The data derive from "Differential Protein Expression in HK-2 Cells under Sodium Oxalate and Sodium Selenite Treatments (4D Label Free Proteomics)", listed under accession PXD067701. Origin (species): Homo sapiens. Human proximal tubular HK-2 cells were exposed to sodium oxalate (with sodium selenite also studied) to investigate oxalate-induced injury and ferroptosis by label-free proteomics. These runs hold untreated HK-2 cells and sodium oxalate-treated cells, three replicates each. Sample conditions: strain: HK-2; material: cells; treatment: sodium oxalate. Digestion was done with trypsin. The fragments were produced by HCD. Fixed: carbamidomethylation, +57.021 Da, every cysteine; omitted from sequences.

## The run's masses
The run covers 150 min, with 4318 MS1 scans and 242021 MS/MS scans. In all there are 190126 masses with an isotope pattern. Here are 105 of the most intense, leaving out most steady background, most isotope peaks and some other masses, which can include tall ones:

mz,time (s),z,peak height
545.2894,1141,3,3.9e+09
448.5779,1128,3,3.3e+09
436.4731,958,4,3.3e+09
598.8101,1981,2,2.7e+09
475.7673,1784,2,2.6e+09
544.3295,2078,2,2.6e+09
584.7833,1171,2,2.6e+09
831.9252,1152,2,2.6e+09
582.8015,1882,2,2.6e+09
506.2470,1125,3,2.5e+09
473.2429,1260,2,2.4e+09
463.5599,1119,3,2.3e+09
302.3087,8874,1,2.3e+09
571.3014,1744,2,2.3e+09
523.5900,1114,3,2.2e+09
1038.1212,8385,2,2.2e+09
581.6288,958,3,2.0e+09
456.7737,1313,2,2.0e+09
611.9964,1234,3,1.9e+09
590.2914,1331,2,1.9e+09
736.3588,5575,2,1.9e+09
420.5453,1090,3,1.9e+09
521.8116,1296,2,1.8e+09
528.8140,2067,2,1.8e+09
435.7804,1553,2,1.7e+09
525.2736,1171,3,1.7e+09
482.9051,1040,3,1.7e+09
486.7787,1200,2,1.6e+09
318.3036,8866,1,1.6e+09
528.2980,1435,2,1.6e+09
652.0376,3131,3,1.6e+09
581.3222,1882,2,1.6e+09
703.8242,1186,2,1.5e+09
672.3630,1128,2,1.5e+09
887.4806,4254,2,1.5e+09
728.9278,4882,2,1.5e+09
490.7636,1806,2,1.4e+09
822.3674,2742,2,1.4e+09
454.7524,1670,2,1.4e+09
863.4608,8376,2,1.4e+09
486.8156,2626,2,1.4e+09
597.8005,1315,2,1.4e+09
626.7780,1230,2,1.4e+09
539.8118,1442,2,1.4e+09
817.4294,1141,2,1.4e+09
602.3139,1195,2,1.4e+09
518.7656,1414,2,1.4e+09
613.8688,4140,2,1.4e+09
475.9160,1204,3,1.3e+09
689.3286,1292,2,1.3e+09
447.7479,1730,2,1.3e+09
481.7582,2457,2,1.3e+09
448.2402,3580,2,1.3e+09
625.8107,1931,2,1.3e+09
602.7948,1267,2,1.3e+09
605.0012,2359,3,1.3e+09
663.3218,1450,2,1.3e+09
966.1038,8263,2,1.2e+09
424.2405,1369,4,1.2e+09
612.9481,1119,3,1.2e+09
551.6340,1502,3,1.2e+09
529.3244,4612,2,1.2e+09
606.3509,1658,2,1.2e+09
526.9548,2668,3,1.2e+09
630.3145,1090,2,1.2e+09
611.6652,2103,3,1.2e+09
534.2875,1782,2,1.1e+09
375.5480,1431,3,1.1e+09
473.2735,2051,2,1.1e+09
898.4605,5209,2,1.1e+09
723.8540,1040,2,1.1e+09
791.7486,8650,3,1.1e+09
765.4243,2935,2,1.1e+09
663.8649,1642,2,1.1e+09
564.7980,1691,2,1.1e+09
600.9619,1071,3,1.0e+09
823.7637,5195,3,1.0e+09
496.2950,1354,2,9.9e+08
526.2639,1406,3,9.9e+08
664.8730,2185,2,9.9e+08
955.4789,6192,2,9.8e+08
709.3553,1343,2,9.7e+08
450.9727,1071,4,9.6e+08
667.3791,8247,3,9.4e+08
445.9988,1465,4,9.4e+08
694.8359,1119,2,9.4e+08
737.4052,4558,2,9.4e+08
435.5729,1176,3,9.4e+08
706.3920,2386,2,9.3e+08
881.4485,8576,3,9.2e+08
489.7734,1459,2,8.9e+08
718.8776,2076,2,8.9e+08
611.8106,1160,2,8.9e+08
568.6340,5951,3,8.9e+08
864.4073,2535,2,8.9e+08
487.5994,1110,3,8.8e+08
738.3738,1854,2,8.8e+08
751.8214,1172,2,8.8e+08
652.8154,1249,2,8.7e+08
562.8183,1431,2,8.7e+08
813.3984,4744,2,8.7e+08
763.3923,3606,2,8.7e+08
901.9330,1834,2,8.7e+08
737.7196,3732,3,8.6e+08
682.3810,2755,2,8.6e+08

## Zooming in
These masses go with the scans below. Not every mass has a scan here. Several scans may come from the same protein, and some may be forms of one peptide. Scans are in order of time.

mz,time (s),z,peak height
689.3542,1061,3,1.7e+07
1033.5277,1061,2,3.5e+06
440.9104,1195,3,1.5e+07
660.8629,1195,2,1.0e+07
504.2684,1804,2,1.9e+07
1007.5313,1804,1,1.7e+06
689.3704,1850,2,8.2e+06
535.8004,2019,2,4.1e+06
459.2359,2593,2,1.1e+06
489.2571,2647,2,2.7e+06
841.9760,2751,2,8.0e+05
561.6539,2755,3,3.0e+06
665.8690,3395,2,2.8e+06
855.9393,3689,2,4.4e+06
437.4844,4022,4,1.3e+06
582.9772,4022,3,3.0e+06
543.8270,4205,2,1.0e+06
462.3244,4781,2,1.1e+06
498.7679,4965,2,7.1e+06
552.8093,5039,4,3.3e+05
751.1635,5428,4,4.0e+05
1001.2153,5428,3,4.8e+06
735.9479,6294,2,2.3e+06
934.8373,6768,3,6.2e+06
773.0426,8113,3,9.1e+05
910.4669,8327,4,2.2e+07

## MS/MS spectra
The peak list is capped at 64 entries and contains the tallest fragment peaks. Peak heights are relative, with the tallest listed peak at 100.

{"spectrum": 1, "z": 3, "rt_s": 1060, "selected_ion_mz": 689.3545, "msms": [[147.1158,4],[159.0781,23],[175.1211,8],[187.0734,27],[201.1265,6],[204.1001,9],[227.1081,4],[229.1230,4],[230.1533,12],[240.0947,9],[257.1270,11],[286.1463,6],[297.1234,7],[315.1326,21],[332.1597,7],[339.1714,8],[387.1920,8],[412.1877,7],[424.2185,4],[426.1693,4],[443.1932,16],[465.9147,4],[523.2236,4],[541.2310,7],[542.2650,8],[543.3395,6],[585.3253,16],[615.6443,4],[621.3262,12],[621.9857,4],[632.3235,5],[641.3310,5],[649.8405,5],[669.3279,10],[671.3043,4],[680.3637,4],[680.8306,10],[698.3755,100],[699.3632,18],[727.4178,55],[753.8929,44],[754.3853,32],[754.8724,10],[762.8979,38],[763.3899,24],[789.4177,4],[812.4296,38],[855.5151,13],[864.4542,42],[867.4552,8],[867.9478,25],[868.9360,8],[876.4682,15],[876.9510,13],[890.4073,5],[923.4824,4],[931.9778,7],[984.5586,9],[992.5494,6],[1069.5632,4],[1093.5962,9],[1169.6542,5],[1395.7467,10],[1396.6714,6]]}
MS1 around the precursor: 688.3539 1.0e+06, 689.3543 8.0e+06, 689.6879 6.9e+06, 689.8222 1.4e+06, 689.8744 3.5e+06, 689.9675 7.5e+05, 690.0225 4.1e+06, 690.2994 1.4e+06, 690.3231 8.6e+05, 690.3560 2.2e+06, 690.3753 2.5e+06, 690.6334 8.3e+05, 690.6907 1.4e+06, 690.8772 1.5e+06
Putative peptide: DAQQVEPEGQEKPSPATVR [0.99]
Protein: Protein PRRC2C (PRRC2C, Q9Y520)
Interpreted peaks:
* 698.3755 = y13^2+
* 727.4178 = y7
* 753.8929 = y14-H2O^2+
* 812.4296 = y15^2+
* 762.8979 = y14^2+
* 754.3853 = y14-NH3^2+
* 187.0734 = b2
* 867.9478 = y16-NH3^2+
* 159.0781 = a2
* 315.1326 = b3
* 443.1932 = b4
* 585.3253 = y11^2+
* 876.4682 = y16^2+
* 855.5151 = y8
* 257.1270 = internal-QQ
* 1395.7467 = y13
* 669.3279 = internal-PEGQEK
* 984.5586 = y9
* 175.1211 = y1
* 542.2650 = b5
* 867.4552 = y16-H2O^2+
* 412.1877 = internal-PEGQ
* 541.2310 = internal-PEGQE
* 297.1234 = b3-H2O
* 931.9778 = y17-NH3^2+
* 543.3395 = y5
* 201.1265 = internal-TV
* 641.3310 = y12-NH3^2+
* 1169.6542 = y11
* 649.8405 = y12^2+
* 426.1693 = b4-NH3
* 671.3043 = b6
* 229.1230 = internal-VE

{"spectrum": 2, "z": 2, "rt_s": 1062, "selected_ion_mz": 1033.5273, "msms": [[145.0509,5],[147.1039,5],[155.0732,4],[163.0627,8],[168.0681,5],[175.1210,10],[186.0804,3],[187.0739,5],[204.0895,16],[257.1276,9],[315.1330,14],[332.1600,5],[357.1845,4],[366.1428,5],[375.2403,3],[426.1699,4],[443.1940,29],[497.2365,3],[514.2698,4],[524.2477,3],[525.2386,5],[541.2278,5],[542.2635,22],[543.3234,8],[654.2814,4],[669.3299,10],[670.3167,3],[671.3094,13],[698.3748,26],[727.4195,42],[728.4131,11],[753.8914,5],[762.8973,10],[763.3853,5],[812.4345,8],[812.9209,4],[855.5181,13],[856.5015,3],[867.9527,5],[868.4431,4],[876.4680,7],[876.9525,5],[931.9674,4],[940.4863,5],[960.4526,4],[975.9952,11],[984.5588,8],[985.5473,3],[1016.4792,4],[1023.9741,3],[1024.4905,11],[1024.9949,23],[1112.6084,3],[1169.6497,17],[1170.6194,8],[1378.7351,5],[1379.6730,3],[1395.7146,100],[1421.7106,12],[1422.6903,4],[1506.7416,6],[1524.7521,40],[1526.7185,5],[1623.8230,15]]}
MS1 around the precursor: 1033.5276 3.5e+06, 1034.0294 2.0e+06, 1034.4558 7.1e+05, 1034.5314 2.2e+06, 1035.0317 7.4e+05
The same neutral mass as scan 1, at another charge and at about the same time. The peaks in common include scan 1's y7, y8, y9, y11, y13^2+, y14^2+, y15^2+ and y16^2+.
Putative peptide: DAQQVEPEGQEKPSPATVR [0.99]
Protein: Protein PRRC2C (PRRC2C, Q9Y520)
Interpreted peaks:
* 727.4195 = y7
* 443.1940 = b4
* 698.3748 = y13^2+
* 1024.9949 = precursor-NH3^2+
* 542.2635 = b5
* 1169.6497 = y11
* 315.1330 = b3
* 671.3094 = b6
* 855.5181 = y8
* 975.9952 = y18^2+
* 669.3299 = internal-PEGQEK
* 762.8973 = y14^2+
* 175.1210 = y1
* 257.1276 = internal-QQ
* 543.3234 = y5
* 812.4345 = y15^2+
* 984.5588 = y9
* 876.4680 = y16^2+
* 525.2386 = b5-NH3
* 1378.7351 = y13-NH3
* 753.8914 = y14-H2O^2+
* 867.9527 = y16-NH3^2+
* 541.2278 = internal-PEGQE
* 187.0739 = b2
* 940.4863 = y17^2+
* 654.2814 = b6-NH3
* 931.9674 = y17-NH3^2+
* 426.1699 = b4-NH3
* 514.2698 = a5
* 524.2477 = b5-H2O
* 670.3167 = b12^2+
* 1112.6084 = y10
* 375.2403 = y3

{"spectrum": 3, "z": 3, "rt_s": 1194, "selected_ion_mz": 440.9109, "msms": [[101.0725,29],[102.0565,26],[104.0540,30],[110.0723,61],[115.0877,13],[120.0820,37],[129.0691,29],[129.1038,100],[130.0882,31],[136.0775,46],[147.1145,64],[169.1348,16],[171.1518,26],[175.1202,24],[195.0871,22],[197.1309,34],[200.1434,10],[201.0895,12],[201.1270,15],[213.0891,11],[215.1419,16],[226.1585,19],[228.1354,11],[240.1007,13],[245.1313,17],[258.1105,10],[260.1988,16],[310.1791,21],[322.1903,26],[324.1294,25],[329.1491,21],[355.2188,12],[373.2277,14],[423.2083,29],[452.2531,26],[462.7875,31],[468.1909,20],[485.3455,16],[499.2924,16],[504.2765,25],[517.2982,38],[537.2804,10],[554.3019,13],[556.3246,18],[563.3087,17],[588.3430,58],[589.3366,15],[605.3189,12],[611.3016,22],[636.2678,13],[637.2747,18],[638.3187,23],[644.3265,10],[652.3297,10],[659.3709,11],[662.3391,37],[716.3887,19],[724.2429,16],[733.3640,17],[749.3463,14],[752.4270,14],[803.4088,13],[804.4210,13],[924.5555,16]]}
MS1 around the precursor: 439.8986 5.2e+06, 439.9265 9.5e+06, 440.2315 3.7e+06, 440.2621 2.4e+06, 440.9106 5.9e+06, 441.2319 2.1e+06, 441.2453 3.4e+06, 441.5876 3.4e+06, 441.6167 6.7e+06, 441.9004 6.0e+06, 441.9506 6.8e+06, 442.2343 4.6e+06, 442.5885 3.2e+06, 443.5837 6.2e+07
Putative peptide: KPFMTGAAEQIK [0.99]
Protein: Translationally-controlled tumor protein (TPT1, P13693) (or a close relative)
Interpreted peaks:
* 129.1038 = y1-H2O
* 147.1145 = y1
* 588.3430 = y5
* 517.2982 = y4
* 662.3391 = b6
* 120.0820 = F immonium
* 130.0882 = y1-NH3
* 104.0540 = M immonium
* 101.0725 = Q immonium
* 102.0565 = E immonium
* 504.2765 = b4
* 329.1491 = internal-AEQ
* 716.3887 = y7
* 226.1585 = b2
* 733.3640 = b7
* 260.1988 = y2
* 499.2924 = y4-H2O
* 373.2277 = b3
* 804.4210 = b8
* 605.3189 = b5
* 355.2188 = b3-H2O
* 659.3709 = y6
* 644.3265 = b6-H2O

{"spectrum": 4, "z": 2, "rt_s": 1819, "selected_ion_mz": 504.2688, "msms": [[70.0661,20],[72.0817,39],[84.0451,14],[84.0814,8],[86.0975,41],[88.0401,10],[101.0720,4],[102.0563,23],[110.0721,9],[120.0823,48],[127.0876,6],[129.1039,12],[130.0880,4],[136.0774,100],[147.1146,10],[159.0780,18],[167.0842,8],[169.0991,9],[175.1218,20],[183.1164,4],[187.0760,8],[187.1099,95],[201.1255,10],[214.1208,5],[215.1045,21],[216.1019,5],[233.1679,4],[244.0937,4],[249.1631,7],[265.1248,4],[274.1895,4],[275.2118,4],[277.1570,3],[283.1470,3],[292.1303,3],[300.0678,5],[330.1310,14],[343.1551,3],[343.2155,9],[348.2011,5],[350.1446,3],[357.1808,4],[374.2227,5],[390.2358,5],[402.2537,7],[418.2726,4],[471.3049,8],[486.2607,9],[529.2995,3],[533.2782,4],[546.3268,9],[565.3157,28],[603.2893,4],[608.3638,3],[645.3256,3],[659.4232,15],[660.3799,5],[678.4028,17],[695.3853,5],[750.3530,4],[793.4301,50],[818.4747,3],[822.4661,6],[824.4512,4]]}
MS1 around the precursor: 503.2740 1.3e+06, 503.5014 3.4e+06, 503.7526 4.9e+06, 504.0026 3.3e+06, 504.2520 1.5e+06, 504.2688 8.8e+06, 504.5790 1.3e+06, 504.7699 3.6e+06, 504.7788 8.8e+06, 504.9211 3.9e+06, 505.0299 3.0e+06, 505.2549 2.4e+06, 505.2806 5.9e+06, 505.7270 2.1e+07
Putative peptide: DVDLYQVR [0.99]
Protein: 26S proteasome non-ATPase regulatory subunit 9 (PSMD9, O00233)
Interpreted peaks:
* 136.0774 = Y immonium
* 187.1099 = a2
* 793.4301 = y6
* 86.0975 = L/I immonium
* 72.0817 = V immonium
* 565.3157 = y4
* 215.1045 = b2
* 175.1218 = y1
* 678.4028 = y5
* 330.1310 = b3
* 84.0451 = Q-NH3 immonium
* 88.0401 = a1
* 249.1631 = internal-LY-CO
* 402.2537 = y3
* 101.0720 = Q immonium
* 274.1895 = y2
* 277.1570 = internal-LY
* 292.1303 = internal-YQ

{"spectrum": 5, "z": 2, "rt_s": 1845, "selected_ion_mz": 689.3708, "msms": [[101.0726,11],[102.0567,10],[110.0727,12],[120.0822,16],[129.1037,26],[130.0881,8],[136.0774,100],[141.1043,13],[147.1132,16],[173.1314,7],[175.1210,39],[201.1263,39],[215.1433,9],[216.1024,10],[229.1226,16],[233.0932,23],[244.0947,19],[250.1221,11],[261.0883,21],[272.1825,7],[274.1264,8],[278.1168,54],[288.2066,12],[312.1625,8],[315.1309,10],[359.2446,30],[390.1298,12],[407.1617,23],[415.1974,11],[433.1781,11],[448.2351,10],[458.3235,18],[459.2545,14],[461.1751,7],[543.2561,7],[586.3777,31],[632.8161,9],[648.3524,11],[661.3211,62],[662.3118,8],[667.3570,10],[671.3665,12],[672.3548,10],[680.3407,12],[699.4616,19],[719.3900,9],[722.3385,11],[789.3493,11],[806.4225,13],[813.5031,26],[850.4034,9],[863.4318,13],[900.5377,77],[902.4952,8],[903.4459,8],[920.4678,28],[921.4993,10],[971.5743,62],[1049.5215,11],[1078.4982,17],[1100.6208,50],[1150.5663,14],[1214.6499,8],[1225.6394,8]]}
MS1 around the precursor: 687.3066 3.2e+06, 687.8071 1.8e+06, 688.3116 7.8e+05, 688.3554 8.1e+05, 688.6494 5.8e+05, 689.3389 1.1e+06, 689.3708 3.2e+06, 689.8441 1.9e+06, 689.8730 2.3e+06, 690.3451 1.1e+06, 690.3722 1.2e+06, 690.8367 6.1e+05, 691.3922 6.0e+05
Putative peptide: YNEASNLQVAIR [0.99]
Protein: NADH dehydrogenase [ubiquinone] flavoprotein 1, mitochondrial (NDUFV1, P49821)
Interpreted peaks:
* 136.0774 = Y immonium
* 900.5377 = y8
* 971.5743 = y9
* 278.1168 = b2
* 1100.6208 = y10
* 175.1210 = y1
* 586.3777 = y5
* 359.2446 = y3
* 813.5031 = y7
* 407.1617 = b3
* 261.0883 = b2-NH3
* 699.4616 = y6
* 244.0947 = internal-NE
* 288.2066 = y2
* 101.0726 = Q immonium
* 250.1221 = a2
* 102.0567 = E immonium
* 216.1024 = internal-NE-CO
* 461.1751 = b4-NH3

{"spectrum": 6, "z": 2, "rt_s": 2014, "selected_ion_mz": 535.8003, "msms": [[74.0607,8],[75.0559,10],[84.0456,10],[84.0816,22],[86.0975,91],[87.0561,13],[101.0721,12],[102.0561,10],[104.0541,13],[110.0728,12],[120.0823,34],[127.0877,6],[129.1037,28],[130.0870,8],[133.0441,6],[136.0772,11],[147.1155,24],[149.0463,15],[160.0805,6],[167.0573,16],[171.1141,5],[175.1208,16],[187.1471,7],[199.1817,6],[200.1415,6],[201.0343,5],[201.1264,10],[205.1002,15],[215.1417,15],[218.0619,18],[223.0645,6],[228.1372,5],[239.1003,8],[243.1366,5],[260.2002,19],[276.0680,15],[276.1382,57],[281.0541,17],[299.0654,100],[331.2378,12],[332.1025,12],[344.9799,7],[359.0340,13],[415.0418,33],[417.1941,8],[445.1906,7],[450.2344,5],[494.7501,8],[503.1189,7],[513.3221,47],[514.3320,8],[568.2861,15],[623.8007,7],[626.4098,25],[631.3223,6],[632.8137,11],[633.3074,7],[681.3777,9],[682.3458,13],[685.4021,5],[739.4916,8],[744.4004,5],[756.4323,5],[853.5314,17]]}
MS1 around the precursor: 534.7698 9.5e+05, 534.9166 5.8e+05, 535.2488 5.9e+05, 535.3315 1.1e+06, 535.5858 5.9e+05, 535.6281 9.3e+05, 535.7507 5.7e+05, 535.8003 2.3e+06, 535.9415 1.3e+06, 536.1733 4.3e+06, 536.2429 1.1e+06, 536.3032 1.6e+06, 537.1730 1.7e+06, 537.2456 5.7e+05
Putative peptide: GCNIIPLQR [0.99]
Protein: 26S proteasome non-ATPase regulatory subunit 9 (PSMD9, O00233)
Interpreted peaks:
* 86.0975 = L/I immonium
* 513.3221 = y4
* 626.4098 = y5
* 218.0619 = b2
* 853.5314 = y7
* 175.1208 = y1
* 87.0561 = N immonium
* 332.1025 = b3
* 101.0721 = Q immonium
* 84.0456 = Q-NH3 immonium
* 417.1941 = a4
* 739.4916 = y6
* 445.1906 = b4
* 133.0441 = C(cam) immonium

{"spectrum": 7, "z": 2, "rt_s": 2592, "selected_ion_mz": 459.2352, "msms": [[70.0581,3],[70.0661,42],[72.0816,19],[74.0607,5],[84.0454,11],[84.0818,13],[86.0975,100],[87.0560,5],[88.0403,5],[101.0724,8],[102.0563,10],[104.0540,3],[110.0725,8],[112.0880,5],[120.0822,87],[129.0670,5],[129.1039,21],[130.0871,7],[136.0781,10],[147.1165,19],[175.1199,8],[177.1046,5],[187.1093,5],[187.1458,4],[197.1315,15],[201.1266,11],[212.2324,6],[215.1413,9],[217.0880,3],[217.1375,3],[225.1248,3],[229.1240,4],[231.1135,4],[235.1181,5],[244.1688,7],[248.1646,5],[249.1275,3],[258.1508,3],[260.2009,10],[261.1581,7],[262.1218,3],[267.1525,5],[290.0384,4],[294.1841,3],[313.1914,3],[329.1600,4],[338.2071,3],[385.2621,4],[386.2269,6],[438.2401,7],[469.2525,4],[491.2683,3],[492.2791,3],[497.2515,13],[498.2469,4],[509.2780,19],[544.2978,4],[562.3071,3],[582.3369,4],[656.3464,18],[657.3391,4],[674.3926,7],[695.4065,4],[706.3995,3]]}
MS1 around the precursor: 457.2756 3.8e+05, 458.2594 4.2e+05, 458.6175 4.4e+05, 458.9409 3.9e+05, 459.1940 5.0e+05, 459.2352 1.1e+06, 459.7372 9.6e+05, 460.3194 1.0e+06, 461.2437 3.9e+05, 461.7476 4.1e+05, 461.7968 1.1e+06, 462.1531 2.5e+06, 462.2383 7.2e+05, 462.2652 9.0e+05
Putative peptide: GGFFASGFK [0.80]
Protein: Phosphatidate cytidylyltransferase 2 (CDS2, O95674) (or a close relative), if the peptide is right
Interpreted peaks:
* 120.0822 = F immonium
* 129.1039 = y1-H2O
* 147.1165 = y1
* 509.2780 = y5
* 656.3464 = y6
* 84.0818 = K-NH3 immonium
* 130.0871 = y1-NH3
* 438.2401 = y4
* 87.0560 = a2
* 262.1218 = b3
* 294.1841 = y2
* 491.2683 = y5-H2O

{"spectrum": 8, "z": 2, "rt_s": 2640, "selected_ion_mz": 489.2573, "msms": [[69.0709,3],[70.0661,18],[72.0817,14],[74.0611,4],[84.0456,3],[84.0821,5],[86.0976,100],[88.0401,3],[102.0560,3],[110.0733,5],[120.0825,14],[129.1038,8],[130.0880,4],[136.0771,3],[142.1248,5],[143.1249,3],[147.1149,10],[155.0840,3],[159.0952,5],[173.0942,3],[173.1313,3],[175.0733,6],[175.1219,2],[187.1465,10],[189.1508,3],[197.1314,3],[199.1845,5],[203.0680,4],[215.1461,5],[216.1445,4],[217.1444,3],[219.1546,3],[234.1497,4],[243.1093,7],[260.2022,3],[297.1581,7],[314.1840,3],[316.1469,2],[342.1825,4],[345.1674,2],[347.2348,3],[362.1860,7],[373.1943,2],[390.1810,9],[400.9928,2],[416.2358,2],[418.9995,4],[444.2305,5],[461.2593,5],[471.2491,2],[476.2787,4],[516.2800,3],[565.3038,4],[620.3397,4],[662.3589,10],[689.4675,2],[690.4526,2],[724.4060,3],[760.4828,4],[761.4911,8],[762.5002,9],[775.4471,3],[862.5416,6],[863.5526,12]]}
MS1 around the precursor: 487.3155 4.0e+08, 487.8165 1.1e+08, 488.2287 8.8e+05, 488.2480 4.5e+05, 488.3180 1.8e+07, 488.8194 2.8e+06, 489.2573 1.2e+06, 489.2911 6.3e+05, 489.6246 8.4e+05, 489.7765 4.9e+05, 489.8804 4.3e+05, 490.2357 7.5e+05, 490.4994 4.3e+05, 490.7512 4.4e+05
Putative peptide: DSLWEISK [0.80]
Protein: NADH dehydrogenase [ubiquinone] flavoprotein 1, mitochondrial (NDUFV1, P49821), if the peptide is right
Interpreted peaks:
* 86.0976 = L/I immonium
* 662.3589 = y5
* 147.1149 = y1
* 129.1038 = y1-H2O
* 175.0733 = a2
* 84.0821 = K-NH3 immonium
* 159.0952 = W immonium
* 476.2787 = y4
* 234.1497 = y2
* 130.0880 = y1-NH3
* 203.0680 = b2
* 88.0401 = a1
* 347.2348 = y3
* 102.0560 = E immonium
* 775.4471 = y6
* 84.0456 = E-H2O immonium

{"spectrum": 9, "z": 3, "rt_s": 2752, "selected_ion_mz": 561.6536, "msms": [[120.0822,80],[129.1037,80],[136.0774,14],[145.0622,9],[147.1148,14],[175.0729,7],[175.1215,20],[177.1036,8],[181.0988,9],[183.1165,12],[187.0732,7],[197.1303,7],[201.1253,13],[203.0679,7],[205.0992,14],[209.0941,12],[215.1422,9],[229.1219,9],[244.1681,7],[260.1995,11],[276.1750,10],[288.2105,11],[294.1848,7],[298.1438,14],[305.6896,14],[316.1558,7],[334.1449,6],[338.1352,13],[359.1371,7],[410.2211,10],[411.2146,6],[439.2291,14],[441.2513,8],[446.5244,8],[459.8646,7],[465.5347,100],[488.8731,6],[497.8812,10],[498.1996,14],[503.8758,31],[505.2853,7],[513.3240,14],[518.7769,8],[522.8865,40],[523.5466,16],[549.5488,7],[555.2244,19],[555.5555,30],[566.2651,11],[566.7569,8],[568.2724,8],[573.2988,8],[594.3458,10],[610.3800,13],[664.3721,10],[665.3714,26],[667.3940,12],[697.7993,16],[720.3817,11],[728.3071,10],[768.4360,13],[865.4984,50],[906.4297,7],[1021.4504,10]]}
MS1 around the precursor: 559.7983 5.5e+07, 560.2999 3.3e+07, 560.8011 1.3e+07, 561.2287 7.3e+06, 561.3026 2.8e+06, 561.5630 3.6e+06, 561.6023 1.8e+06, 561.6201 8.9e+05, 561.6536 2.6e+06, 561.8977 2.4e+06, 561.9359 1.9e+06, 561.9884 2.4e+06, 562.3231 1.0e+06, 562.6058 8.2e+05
Putative peptide: FGSGIDIKPGTPPIAGR [0.90]
Protein: Protein PRRC2C (PRRC2C, Q9Y520)
Interpreted peaks:
* 120.0822 = F immonium
* 865.4984 = y9
* 175.1215 = y1
* 205.0992 = b2
* 513.3240 = y5
* 305.6896 = y6^2+
* 610.3800 = y6
* 768.4360 = y8
* 177.1036 = a2

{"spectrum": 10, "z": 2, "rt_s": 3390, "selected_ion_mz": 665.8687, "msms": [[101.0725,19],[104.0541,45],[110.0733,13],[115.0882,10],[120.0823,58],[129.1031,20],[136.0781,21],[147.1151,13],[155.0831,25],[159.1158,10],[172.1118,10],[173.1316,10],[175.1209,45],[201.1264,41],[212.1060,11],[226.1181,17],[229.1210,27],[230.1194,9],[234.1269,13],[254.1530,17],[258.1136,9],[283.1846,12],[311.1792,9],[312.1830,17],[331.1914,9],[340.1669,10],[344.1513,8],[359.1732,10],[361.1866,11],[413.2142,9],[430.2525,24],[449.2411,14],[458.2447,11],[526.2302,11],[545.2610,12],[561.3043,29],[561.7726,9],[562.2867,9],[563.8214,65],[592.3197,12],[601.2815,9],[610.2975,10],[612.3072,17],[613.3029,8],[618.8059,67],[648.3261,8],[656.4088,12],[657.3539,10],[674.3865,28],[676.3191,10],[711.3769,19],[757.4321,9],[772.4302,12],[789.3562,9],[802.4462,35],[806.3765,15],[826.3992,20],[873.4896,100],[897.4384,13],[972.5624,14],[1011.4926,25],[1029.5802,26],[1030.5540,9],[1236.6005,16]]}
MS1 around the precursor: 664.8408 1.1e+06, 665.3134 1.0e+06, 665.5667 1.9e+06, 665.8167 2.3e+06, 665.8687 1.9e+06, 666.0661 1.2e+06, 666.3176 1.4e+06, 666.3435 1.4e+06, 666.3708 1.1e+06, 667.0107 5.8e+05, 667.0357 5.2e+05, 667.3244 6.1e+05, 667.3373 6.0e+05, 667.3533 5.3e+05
Putative peptide: FGPGVAQLSIADR [0.99]
Protein: Cytoplasmic aconitate hydratase (ACO1, P21399)
Interpreted peaks:
* 873.4896 = y8
* 563.8214 = y11^2+
* 120.0823 = F immonium
* 175.1209 = y1
* 802.4462 = y7
* 561.3043 = y5
* 674.3865 = y6
* 1029.5802 = y10
* 430.2525 = a5
* 101.0725 = Q immonium
* 254.1530 = internal-PGV
* 972.5624 = y9
* 212.1060 = internal-GPG
* 458.2447 = b5
* 361.1866 = y3
* 657.3539 = precursor-NH3^2+
* 359.1732 = b4

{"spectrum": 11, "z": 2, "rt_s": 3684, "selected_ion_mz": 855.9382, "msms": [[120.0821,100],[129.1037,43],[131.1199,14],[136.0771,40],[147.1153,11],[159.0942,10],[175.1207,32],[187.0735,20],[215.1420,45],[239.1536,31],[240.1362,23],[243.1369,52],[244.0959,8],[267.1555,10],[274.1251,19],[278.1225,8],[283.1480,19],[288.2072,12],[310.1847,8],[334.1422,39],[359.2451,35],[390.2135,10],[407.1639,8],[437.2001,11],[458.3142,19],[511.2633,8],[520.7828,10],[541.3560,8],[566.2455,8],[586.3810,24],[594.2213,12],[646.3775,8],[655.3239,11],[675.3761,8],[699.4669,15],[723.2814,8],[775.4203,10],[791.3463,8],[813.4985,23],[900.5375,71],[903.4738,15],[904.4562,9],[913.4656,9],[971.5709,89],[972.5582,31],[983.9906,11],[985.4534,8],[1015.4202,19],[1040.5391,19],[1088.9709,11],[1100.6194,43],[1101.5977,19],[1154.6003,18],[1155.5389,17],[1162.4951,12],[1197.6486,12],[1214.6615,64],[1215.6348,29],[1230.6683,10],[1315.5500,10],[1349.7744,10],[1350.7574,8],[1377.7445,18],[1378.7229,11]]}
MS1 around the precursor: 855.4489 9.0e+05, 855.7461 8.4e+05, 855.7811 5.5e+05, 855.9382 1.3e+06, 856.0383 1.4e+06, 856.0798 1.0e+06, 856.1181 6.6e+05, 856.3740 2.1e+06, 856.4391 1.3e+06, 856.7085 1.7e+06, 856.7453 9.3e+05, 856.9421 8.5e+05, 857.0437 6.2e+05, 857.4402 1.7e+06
Against scan 5, this peptide measures about 333.13 Da heavier. Recurring here: scan 5's y1, y2, y3, y7, y8, y9 and y10.
Putative peptide: GEFYNEASNLQVAIR [0.99]
Protein: NADH dehydrogenase [ubiquinone] flavoprotein 1, mitochondrial (NDUFV1, P49821)
Interpreted peaks:
* 120.0821 = F immonium
* 971.5709 = y9
* 900.5375 = y8
* 1214.6615 = y11
* 1100.6194 = y10
* 136.0771 = Y immonium
* 334.1422 = b3
* 359.2451 = y3
* 175.1207 = y1
* 813.4985 = y7
* 187.0735 = b2
* 458.3142 = y4
* 288.2072 = y2
* 594.2213 = b5-NH3
* 244.0959 = internal-NE
* 407.1639 = internal-YNE

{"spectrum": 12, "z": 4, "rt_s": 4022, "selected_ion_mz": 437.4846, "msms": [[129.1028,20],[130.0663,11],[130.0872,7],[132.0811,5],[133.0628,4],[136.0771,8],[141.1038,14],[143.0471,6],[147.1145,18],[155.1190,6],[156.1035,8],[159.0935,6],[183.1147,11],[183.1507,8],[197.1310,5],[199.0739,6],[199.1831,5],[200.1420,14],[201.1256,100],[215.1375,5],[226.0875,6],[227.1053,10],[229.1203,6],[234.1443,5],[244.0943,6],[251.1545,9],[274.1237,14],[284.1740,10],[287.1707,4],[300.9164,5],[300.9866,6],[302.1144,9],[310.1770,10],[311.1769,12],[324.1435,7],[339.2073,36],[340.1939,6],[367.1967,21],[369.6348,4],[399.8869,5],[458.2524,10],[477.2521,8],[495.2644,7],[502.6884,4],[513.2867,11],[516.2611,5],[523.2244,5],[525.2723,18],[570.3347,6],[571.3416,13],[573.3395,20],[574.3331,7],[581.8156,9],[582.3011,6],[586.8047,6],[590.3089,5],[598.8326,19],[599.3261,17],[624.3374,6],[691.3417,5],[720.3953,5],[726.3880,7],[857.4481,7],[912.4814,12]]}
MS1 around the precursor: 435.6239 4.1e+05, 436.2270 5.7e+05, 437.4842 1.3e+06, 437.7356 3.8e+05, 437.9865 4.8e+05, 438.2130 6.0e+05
Putative peptide: DIENILHWNVTQHK [0.99]
Protein: Cytoplasmic aconitate hydratase (ACO1, P21399)
Interpreted peaks:
* 201.1256 = a2
* 129.1028 = y1-H2O
* 525.2723 = y8^2+
* 147.1145 = y1
* 912.4814 = y7
* 513.2867 = y4
* 284.1740 = y2
* 581.8156 = y9^2+
* 726.3880 = y6
* 130.0872 = y1-NH3
* 229.1203 = b2
* 159.0935 = W immonium
* 516.2611 = y8-H2O^2+

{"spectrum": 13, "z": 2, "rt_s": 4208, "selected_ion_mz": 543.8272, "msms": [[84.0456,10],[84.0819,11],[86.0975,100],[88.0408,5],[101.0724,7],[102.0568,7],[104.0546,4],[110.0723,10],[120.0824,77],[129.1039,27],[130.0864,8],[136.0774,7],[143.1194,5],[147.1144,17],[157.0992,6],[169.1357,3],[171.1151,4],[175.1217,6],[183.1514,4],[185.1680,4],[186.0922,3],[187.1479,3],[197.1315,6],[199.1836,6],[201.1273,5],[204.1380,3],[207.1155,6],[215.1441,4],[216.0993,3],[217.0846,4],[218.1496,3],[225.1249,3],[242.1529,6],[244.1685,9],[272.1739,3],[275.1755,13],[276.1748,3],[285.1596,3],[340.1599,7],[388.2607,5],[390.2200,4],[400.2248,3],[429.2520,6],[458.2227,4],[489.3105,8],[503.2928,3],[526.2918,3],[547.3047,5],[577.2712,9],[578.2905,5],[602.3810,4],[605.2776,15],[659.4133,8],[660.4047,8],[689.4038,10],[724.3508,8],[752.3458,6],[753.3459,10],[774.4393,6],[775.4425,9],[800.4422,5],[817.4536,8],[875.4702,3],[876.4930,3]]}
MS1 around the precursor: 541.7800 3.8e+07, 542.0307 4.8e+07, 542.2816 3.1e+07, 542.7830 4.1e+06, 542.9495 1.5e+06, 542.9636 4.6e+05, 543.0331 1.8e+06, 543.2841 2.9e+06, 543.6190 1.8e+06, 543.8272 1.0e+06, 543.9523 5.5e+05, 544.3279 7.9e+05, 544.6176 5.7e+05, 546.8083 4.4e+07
Putative peptide: GVIQSVIGWK [0.85]
Protein: Phosphatidate cytidylyltransferase 2 (CDS2, O95674)
Interpreted peaks:
* 86.0975 = L/I immonium
* 129.1039 = a2
* 147.1144 = y1
* 84.0819 = K-NH3 immonium
* 84.0456 = Q-NH3 immonium
* 689.4038 = y6
* 817.4536 = y7
* 130.0864 = y1-NH3
* 101.0724 = Q immonium
* 157.0992 = b2
* 800.4422 = y7-NH3
* 390.2200 = y3
* 602.3810 = y5
* 503.2928 = y4
* 400.2248 = y7-H2O^2+

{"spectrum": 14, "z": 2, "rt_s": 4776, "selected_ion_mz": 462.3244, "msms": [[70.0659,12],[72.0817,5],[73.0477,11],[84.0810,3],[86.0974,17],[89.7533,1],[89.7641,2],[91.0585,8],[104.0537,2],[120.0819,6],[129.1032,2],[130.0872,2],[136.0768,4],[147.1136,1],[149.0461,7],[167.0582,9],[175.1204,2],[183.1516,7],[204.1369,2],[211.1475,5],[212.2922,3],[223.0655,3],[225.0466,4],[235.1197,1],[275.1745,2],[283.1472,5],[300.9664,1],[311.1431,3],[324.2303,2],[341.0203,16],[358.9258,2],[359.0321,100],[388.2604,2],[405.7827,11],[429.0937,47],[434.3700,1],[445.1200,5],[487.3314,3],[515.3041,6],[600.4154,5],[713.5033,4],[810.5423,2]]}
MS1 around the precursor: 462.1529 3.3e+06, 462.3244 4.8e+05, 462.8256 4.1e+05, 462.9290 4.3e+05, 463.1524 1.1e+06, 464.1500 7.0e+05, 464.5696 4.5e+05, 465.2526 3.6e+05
Putative peptide: LPLIVLAGK [0.99]
Protein: Cytoplasmic aconitate hydratase (ACO1, P21399)
Interpreted peaks:
* 86.0974 = L/I immonium
* 70.0659 = P immonium
* 405.7827 = y8^2+
* 183.1516 = a2
* 211.1475 = b2
* 600.4154 = y6
* 72.0817 = V immonium
* 713.5033 = y7
* 487.3314 = y5
* 84.0810 = K-NH3 immonium
* 129.1032 = y1-H2O
* 324.2303 = b3
* 275.1745 = y3
* 130.0872 = y1-NH3
* 388.2604 = y4
* 204.1369 = y2
* 810.5423 = y8
* 147.1136 = y1

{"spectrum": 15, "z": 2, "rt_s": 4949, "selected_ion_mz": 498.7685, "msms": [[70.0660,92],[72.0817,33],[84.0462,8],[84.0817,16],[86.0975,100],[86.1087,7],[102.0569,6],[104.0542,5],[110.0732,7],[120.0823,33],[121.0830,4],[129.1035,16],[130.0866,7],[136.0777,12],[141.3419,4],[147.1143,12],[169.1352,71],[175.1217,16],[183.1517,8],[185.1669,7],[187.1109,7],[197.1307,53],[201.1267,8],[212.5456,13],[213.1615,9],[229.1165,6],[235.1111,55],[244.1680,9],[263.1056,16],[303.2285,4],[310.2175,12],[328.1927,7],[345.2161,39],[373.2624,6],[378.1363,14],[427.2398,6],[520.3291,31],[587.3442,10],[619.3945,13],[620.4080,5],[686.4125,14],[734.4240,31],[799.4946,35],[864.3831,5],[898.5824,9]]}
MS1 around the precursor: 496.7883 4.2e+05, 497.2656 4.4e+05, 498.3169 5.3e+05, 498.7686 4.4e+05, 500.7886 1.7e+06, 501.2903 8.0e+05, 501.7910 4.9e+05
Putative peptide: DFDVFVVR [0.98]
Protein: NADH dehydrogenase [ubiquinone] flavoprotein 1, mitochondrial (NDUFV1, P49821)
Interpreted peaks:
* 235.1111 = a2
* 72.0817 = V immonium
* 120.0823 = F immonium
* 734.4240 = y6
* 520.3291 = y4
* 175.1217 = y1
* 263.1056 = b2
* 378.1363 = b3
* 619.3945 = y5
* 373.2624 = y3

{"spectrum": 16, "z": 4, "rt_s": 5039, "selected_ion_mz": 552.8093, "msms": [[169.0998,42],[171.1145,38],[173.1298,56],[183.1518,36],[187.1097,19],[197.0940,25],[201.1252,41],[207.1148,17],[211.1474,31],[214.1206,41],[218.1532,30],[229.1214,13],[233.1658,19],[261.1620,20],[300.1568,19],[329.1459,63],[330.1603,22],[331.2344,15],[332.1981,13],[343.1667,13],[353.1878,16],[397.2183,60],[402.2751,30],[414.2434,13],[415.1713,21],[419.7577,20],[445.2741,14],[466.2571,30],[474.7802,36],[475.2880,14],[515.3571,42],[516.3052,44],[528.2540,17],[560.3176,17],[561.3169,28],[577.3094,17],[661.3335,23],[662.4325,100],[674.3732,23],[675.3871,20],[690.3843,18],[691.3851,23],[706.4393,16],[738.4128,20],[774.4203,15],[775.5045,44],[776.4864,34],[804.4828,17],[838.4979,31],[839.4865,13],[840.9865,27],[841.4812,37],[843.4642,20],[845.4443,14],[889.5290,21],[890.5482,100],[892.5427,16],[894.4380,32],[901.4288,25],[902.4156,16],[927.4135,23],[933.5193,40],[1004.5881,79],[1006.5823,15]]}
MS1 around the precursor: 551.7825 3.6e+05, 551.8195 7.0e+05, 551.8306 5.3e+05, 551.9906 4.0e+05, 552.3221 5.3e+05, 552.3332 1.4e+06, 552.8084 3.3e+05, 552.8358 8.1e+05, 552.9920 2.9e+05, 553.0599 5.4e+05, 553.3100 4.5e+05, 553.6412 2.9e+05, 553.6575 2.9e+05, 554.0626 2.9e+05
Putative peptide: PAMDIPPIHPGMIPPKPLMR [0.55]
Protein: Protein PRRC2C (PRRC2C, Q9Y520), if the peptide is right
Interpreted peaks:
* 516.3052 = y4
* 169.0998 = b2
* 841.4812 = y15^2+ isotope
* 838.4979 = y7
* 840.9865 = y15^2+
* 415.1713 = b4
* 419.7577 = y7^2+
* 528.2540 = b5

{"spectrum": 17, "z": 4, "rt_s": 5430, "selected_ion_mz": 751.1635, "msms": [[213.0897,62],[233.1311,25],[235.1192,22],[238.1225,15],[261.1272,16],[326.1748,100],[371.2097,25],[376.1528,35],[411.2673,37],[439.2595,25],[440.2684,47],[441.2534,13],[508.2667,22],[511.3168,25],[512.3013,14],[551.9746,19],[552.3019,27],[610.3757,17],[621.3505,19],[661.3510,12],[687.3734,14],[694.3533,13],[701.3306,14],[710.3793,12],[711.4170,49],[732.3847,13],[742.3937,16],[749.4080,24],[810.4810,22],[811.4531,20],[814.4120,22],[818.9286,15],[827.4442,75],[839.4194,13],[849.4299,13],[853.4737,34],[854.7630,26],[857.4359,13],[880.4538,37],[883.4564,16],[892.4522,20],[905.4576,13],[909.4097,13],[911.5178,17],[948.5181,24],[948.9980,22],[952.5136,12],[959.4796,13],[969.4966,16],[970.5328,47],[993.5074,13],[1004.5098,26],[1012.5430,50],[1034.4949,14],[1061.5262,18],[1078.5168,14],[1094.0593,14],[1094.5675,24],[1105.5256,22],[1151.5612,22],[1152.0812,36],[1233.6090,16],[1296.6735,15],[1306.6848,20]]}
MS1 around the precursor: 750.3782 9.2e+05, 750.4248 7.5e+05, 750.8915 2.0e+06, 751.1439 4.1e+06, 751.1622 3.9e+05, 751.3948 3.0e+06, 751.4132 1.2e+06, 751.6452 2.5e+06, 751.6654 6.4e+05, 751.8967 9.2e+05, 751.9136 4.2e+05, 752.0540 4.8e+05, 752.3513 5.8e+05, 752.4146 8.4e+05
Putative peptide: GSEGKPSLTLPASAPGPEEALTTVTVAPAPR [0.90]
Protein: Protein PRRC2A (PRRC2A, P48634)
Interpreted peaks:
* 711.4170 = y7
* 970.5328 = b10
* 440.2684 = y4
* 880.4538 = y18-NH3^2+
* 853.4737 = y17^2+
* 810.4810 = y8
* 911.5178 = y9
* 610.3757 = y6
* 1296.6735 = b14
* 839.4194 = b9-H2O
* 857.4359 = b9
* 952.5136 = b10-H2O

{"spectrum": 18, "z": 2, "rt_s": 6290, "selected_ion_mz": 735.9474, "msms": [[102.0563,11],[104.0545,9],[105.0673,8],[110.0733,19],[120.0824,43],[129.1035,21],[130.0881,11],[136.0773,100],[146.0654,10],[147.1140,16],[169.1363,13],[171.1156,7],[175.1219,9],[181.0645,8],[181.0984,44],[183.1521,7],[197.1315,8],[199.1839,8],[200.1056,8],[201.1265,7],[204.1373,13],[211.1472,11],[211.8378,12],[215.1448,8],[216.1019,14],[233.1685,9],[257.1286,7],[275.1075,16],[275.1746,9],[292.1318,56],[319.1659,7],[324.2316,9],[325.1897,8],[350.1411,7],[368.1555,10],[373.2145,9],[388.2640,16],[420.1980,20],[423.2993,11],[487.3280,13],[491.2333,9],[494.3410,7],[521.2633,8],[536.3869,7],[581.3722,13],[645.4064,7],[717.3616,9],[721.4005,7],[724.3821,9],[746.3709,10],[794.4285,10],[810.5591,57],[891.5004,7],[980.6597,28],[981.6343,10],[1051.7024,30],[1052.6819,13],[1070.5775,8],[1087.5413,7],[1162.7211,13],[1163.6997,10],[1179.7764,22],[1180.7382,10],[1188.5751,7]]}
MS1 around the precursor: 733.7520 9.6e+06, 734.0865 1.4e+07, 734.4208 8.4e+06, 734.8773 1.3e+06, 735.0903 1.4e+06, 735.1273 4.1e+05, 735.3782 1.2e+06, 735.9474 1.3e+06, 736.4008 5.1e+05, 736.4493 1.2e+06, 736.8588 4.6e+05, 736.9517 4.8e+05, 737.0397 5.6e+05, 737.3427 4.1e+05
Compared with scan 14, the neutral mass is about 547.25 Da heavier. The peaks in common include that scan's y1, y2, y3, y4, y5 and y8.
Putative peptide: YQQAGLPLIVLAGK [0.99]
Protein: Cytoplasmic aconitate hydratase (ACO1, P21399)
Interpreted peaks:
* 136.0773 = Y immonium
* 810.5591 = y8
* 292.1318 = b2
* 1051.7024 = y11
* 980.6597 = y10
* 1179.7764 = y12
* 129.1035 = y1-H2O
* 420.1980 = b3
* 147.1140 = y1
* 275.1075 = b2-NH3
* 388.2640 = y4
* 1162.7211 = y12-NH3
* 204.1373 = y2
* 487.3280 = y5
* 130.0881 = y1-NH3
* 423.2993 = internal-PLIV
* 491.2333 = b4
* 324.2316 = internal-LPL
* 275.1746 = y3
* 257.1286 = internal-QAG
* 536.3869 = internal-PLIVL

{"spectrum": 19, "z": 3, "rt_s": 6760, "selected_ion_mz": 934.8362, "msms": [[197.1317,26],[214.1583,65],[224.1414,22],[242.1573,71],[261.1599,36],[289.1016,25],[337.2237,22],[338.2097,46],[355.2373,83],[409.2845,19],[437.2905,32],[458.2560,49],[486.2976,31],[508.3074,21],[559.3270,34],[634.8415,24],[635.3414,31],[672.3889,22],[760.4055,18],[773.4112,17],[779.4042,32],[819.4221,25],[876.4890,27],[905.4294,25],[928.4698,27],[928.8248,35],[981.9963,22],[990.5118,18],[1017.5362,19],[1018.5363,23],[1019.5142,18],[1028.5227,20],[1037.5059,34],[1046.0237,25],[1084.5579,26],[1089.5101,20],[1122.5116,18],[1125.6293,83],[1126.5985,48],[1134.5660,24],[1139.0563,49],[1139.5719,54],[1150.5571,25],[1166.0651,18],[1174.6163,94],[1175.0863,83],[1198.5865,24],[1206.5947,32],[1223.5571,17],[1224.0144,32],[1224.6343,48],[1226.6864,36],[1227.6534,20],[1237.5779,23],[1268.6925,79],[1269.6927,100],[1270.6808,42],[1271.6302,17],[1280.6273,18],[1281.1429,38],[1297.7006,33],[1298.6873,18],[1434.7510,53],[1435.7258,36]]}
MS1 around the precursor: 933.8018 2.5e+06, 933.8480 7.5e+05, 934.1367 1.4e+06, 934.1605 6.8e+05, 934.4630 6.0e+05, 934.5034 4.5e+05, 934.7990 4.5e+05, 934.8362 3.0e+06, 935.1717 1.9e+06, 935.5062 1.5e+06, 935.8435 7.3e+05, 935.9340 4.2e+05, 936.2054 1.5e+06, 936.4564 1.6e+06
Putative peptide: QLLVAWQ[+0.9840]DQEGVHATPENLINALNK [0.65]; QLLVAWQDQEGVHATPENLINALNK isolated at M+1 [0.10]; QLLVAWQDQ[+0.9840]EGVHATPENLINALNK [0.10]
Protein: THO complex subunit 1 (THOC1, Q96FV9)
Interpreted peaks under the best match:
* 1175.0863 = y21^2+
* 355.2373 = b3
* 1125.6293 = y10
* 214.1583 = a2
* 1139.5719 = y20^2+
* 1434.7510 = y13
* 1224.6343 = y22^2+
* 338.2097 = b3-NH3
* 1281.1429 = y23^2+
* 261.1599 = y2
* 1226.6864 = y11
* 928.8248 = precursor-H2O^3+
* 559.3270 = y5
* 1037.5059 = y19-H2O^2+
* 1297.7006 = y12
* 1206.5947 = b22-NH3^2+
* 981.9963 = y18^2+
* 224.1414 = b2-H2O
* 337.2237 = b3-H2O
* 508.3074 = b5-NH3
* 1166.0651 = y21-H2O^2+
* 1271.6302 = b23^2+

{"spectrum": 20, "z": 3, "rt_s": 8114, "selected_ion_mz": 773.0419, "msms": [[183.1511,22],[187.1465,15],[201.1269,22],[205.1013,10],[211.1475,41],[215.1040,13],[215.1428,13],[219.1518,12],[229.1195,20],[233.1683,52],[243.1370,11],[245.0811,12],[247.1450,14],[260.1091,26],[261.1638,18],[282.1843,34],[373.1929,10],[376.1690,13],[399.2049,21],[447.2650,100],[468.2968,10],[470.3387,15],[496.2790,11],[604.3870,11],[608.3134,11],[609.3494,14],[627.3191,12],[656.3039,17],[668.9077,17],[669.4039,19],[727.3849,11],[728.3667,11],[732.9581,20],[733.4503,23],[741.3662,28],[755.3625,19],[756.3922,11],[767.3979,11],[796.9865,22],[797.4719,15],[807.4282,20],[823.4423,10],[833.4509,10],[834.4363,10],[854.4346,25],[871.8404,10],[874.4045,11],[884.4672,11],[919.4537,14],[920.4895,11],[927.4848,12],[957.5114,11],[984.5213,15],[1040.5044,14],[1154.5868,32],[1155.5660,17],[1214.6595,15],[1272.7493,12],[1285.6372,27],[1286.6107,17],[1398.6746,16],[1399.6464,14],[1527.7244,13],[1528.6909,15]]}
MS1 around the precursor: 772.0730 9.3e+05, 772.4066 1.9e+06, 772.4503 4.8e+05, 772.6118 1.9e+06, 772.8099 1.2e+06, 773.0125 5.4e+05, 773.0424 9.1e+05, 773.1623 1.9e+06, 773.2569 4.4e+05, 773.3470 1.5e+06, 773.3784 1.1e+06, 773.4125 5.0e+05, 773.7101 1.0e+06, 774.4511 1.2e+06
Putative peptide: IFGEDEVELMNWLNEVHDK [0.90]
Protein: Dystonin (DST, Q03001)
Interpreted peaks:
* 233.1683 = a2
* 1154.5868 = y9
* 741.3662 = y6
* 854.4346 = y7
* 399.2049 = y3
* 755.3625 = y12-H2O^2+
* 261.1638 = b2
* 1398.6746 = y11
* 1040.5044 = y8
* 1527.7244 = y12
* 627.3191 = y5

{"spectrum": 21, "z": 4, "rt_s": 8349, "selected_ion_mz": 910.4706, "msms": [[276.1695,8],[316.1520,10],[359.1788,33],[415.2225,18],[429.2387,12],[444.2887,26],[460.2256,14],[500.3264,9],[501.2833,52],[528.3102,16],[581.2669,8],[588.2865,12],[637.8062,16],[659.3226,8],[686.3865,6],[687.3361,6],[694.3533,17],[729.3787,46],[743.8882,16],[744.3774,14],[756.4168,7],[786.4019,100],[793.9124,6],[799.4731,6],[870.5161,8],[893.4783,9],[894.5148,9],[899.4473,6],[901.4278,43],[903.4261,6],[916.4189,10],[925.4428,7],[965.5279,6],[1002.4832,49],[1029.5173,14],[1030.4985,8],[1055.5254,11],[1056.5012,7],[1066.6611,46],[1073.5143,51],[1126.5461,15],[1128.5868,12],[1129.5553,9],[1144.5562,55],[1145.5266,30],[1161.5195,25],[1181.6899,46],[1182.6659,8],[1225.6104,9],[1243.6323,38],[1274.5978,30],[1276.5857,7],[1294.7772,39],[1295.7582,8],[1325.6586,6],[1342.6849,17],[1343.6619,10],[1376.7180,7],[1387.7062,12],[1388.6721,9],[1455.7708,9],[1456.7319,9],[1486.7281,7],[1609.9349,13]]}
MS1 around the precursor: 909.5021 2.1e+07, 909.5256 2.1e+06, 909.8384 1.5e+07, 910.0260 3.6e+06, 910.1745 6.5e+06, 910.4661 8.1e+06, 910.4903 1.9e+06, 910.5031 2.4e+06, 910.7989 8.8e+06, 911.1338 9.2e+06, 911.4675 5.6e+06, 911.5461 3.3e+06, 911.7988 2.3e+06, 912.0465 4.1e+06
Putative peptide: unassigned

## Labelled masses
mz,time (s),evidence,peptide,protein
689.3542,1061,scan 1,DAQQVEPEGQEKPSPATVR,PRRC2C
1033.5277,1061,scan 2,DAQQVEPEGQEKPSPATVR,PRRC2C
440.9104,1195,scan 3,KPFMTGAAEQIK,TPT1 (or a close relative)
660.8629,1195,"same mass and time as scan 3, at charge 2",KPFMTGAAEQIK,TPT1 (or a close relative)
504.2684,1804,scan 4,DVDLYQVR,PSMD9
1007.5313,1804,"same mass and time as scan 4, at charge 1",DVDLYQVR,PSMD9
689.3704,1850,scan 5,YNEASNLQVAIR,NDUFV1
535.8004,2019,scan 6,GCNIIPLQR,PSMD9
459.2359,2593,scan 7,GGFFASGFK (uncertain),"CDS2 (or a close relative), if the peptide is right"
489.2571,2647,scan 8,DSLWEISK (uncertain),"NDUFV1, if the peptide is right"
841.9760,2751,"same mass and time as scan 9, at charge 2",FGSGIDIKPGTPPIAGR,PRRC2C
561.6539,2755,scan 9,FGSGIDIKPGTPPIAGR,PRRC2C
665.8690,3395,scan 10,FGPGVAQLSIADR,ACO1
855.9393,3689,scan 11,GEFYNEASNLQVAIR,NDUFV1
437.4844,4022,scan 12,DIENILHWNVTQHK,ACO1
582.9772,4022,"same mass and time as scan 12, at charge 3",DIENILHWNVTQHK,ACO1
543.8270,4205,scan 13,GVIQSVIGWK,CDS2
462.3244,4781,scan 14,LPLIVLAGK,ACO1
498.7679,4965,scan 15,DFDVFVVR,NDUFV1
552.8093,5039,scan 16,PAMDIPPIHPGMIPPKPLMR (uncertain),"PRRC2C, if the peptide is right"
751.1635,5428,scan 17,GSEGKPSLTLPASAPGPEEALTTVTVAPAPR,PRRC2A
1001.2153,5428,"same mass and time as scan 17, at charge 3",GSEGKPSLTLPASAPGPEEALTTVTVAPAPR,PRRC2A
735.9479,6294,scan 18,YQQAGLPLIVLAGK,ACO1
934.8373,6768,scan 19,QLLVAWQ[+0.9840]DQEGVHATPENLINALNK (modification uncertain),THOC1
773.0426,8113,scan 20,IFGEDEVELMNWLNEVHDK,DST
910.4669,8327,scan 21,unknown,-

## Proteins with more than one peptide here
- Scans 1, 2 and 9: 2 peptides of Protein PRRC2C (PRRC2C, Q9Y520). These scans cover residues 2130-2148 and 2663-2679 of its 2896 residues. Scan 16 may belong here too.
- Scans 4 and 6: 2 peptides of 26S proteasome non-ATPase regulatory subunit 9 (PSMD9, O00233). These scans cover residues 66-73 and 215-223 of its 223 residues.
- Scans 5, 11 and 15: 3 peptides of NADH dehydrogenase [ubiquinone] flavoprotein 1, mitochondrial (NDUFV1, P49821). These scans cover residues 160-174 and 192-199 of its 464 residues. Scan 8 may belong here too.
- Scans 10, 12, 14 and 18: 4 peptides of Cytoplasmic aconitate hydratase (ACO1, P21399). These scans cover residues 59-72, 281-293 and 759-772 of its 889 residues.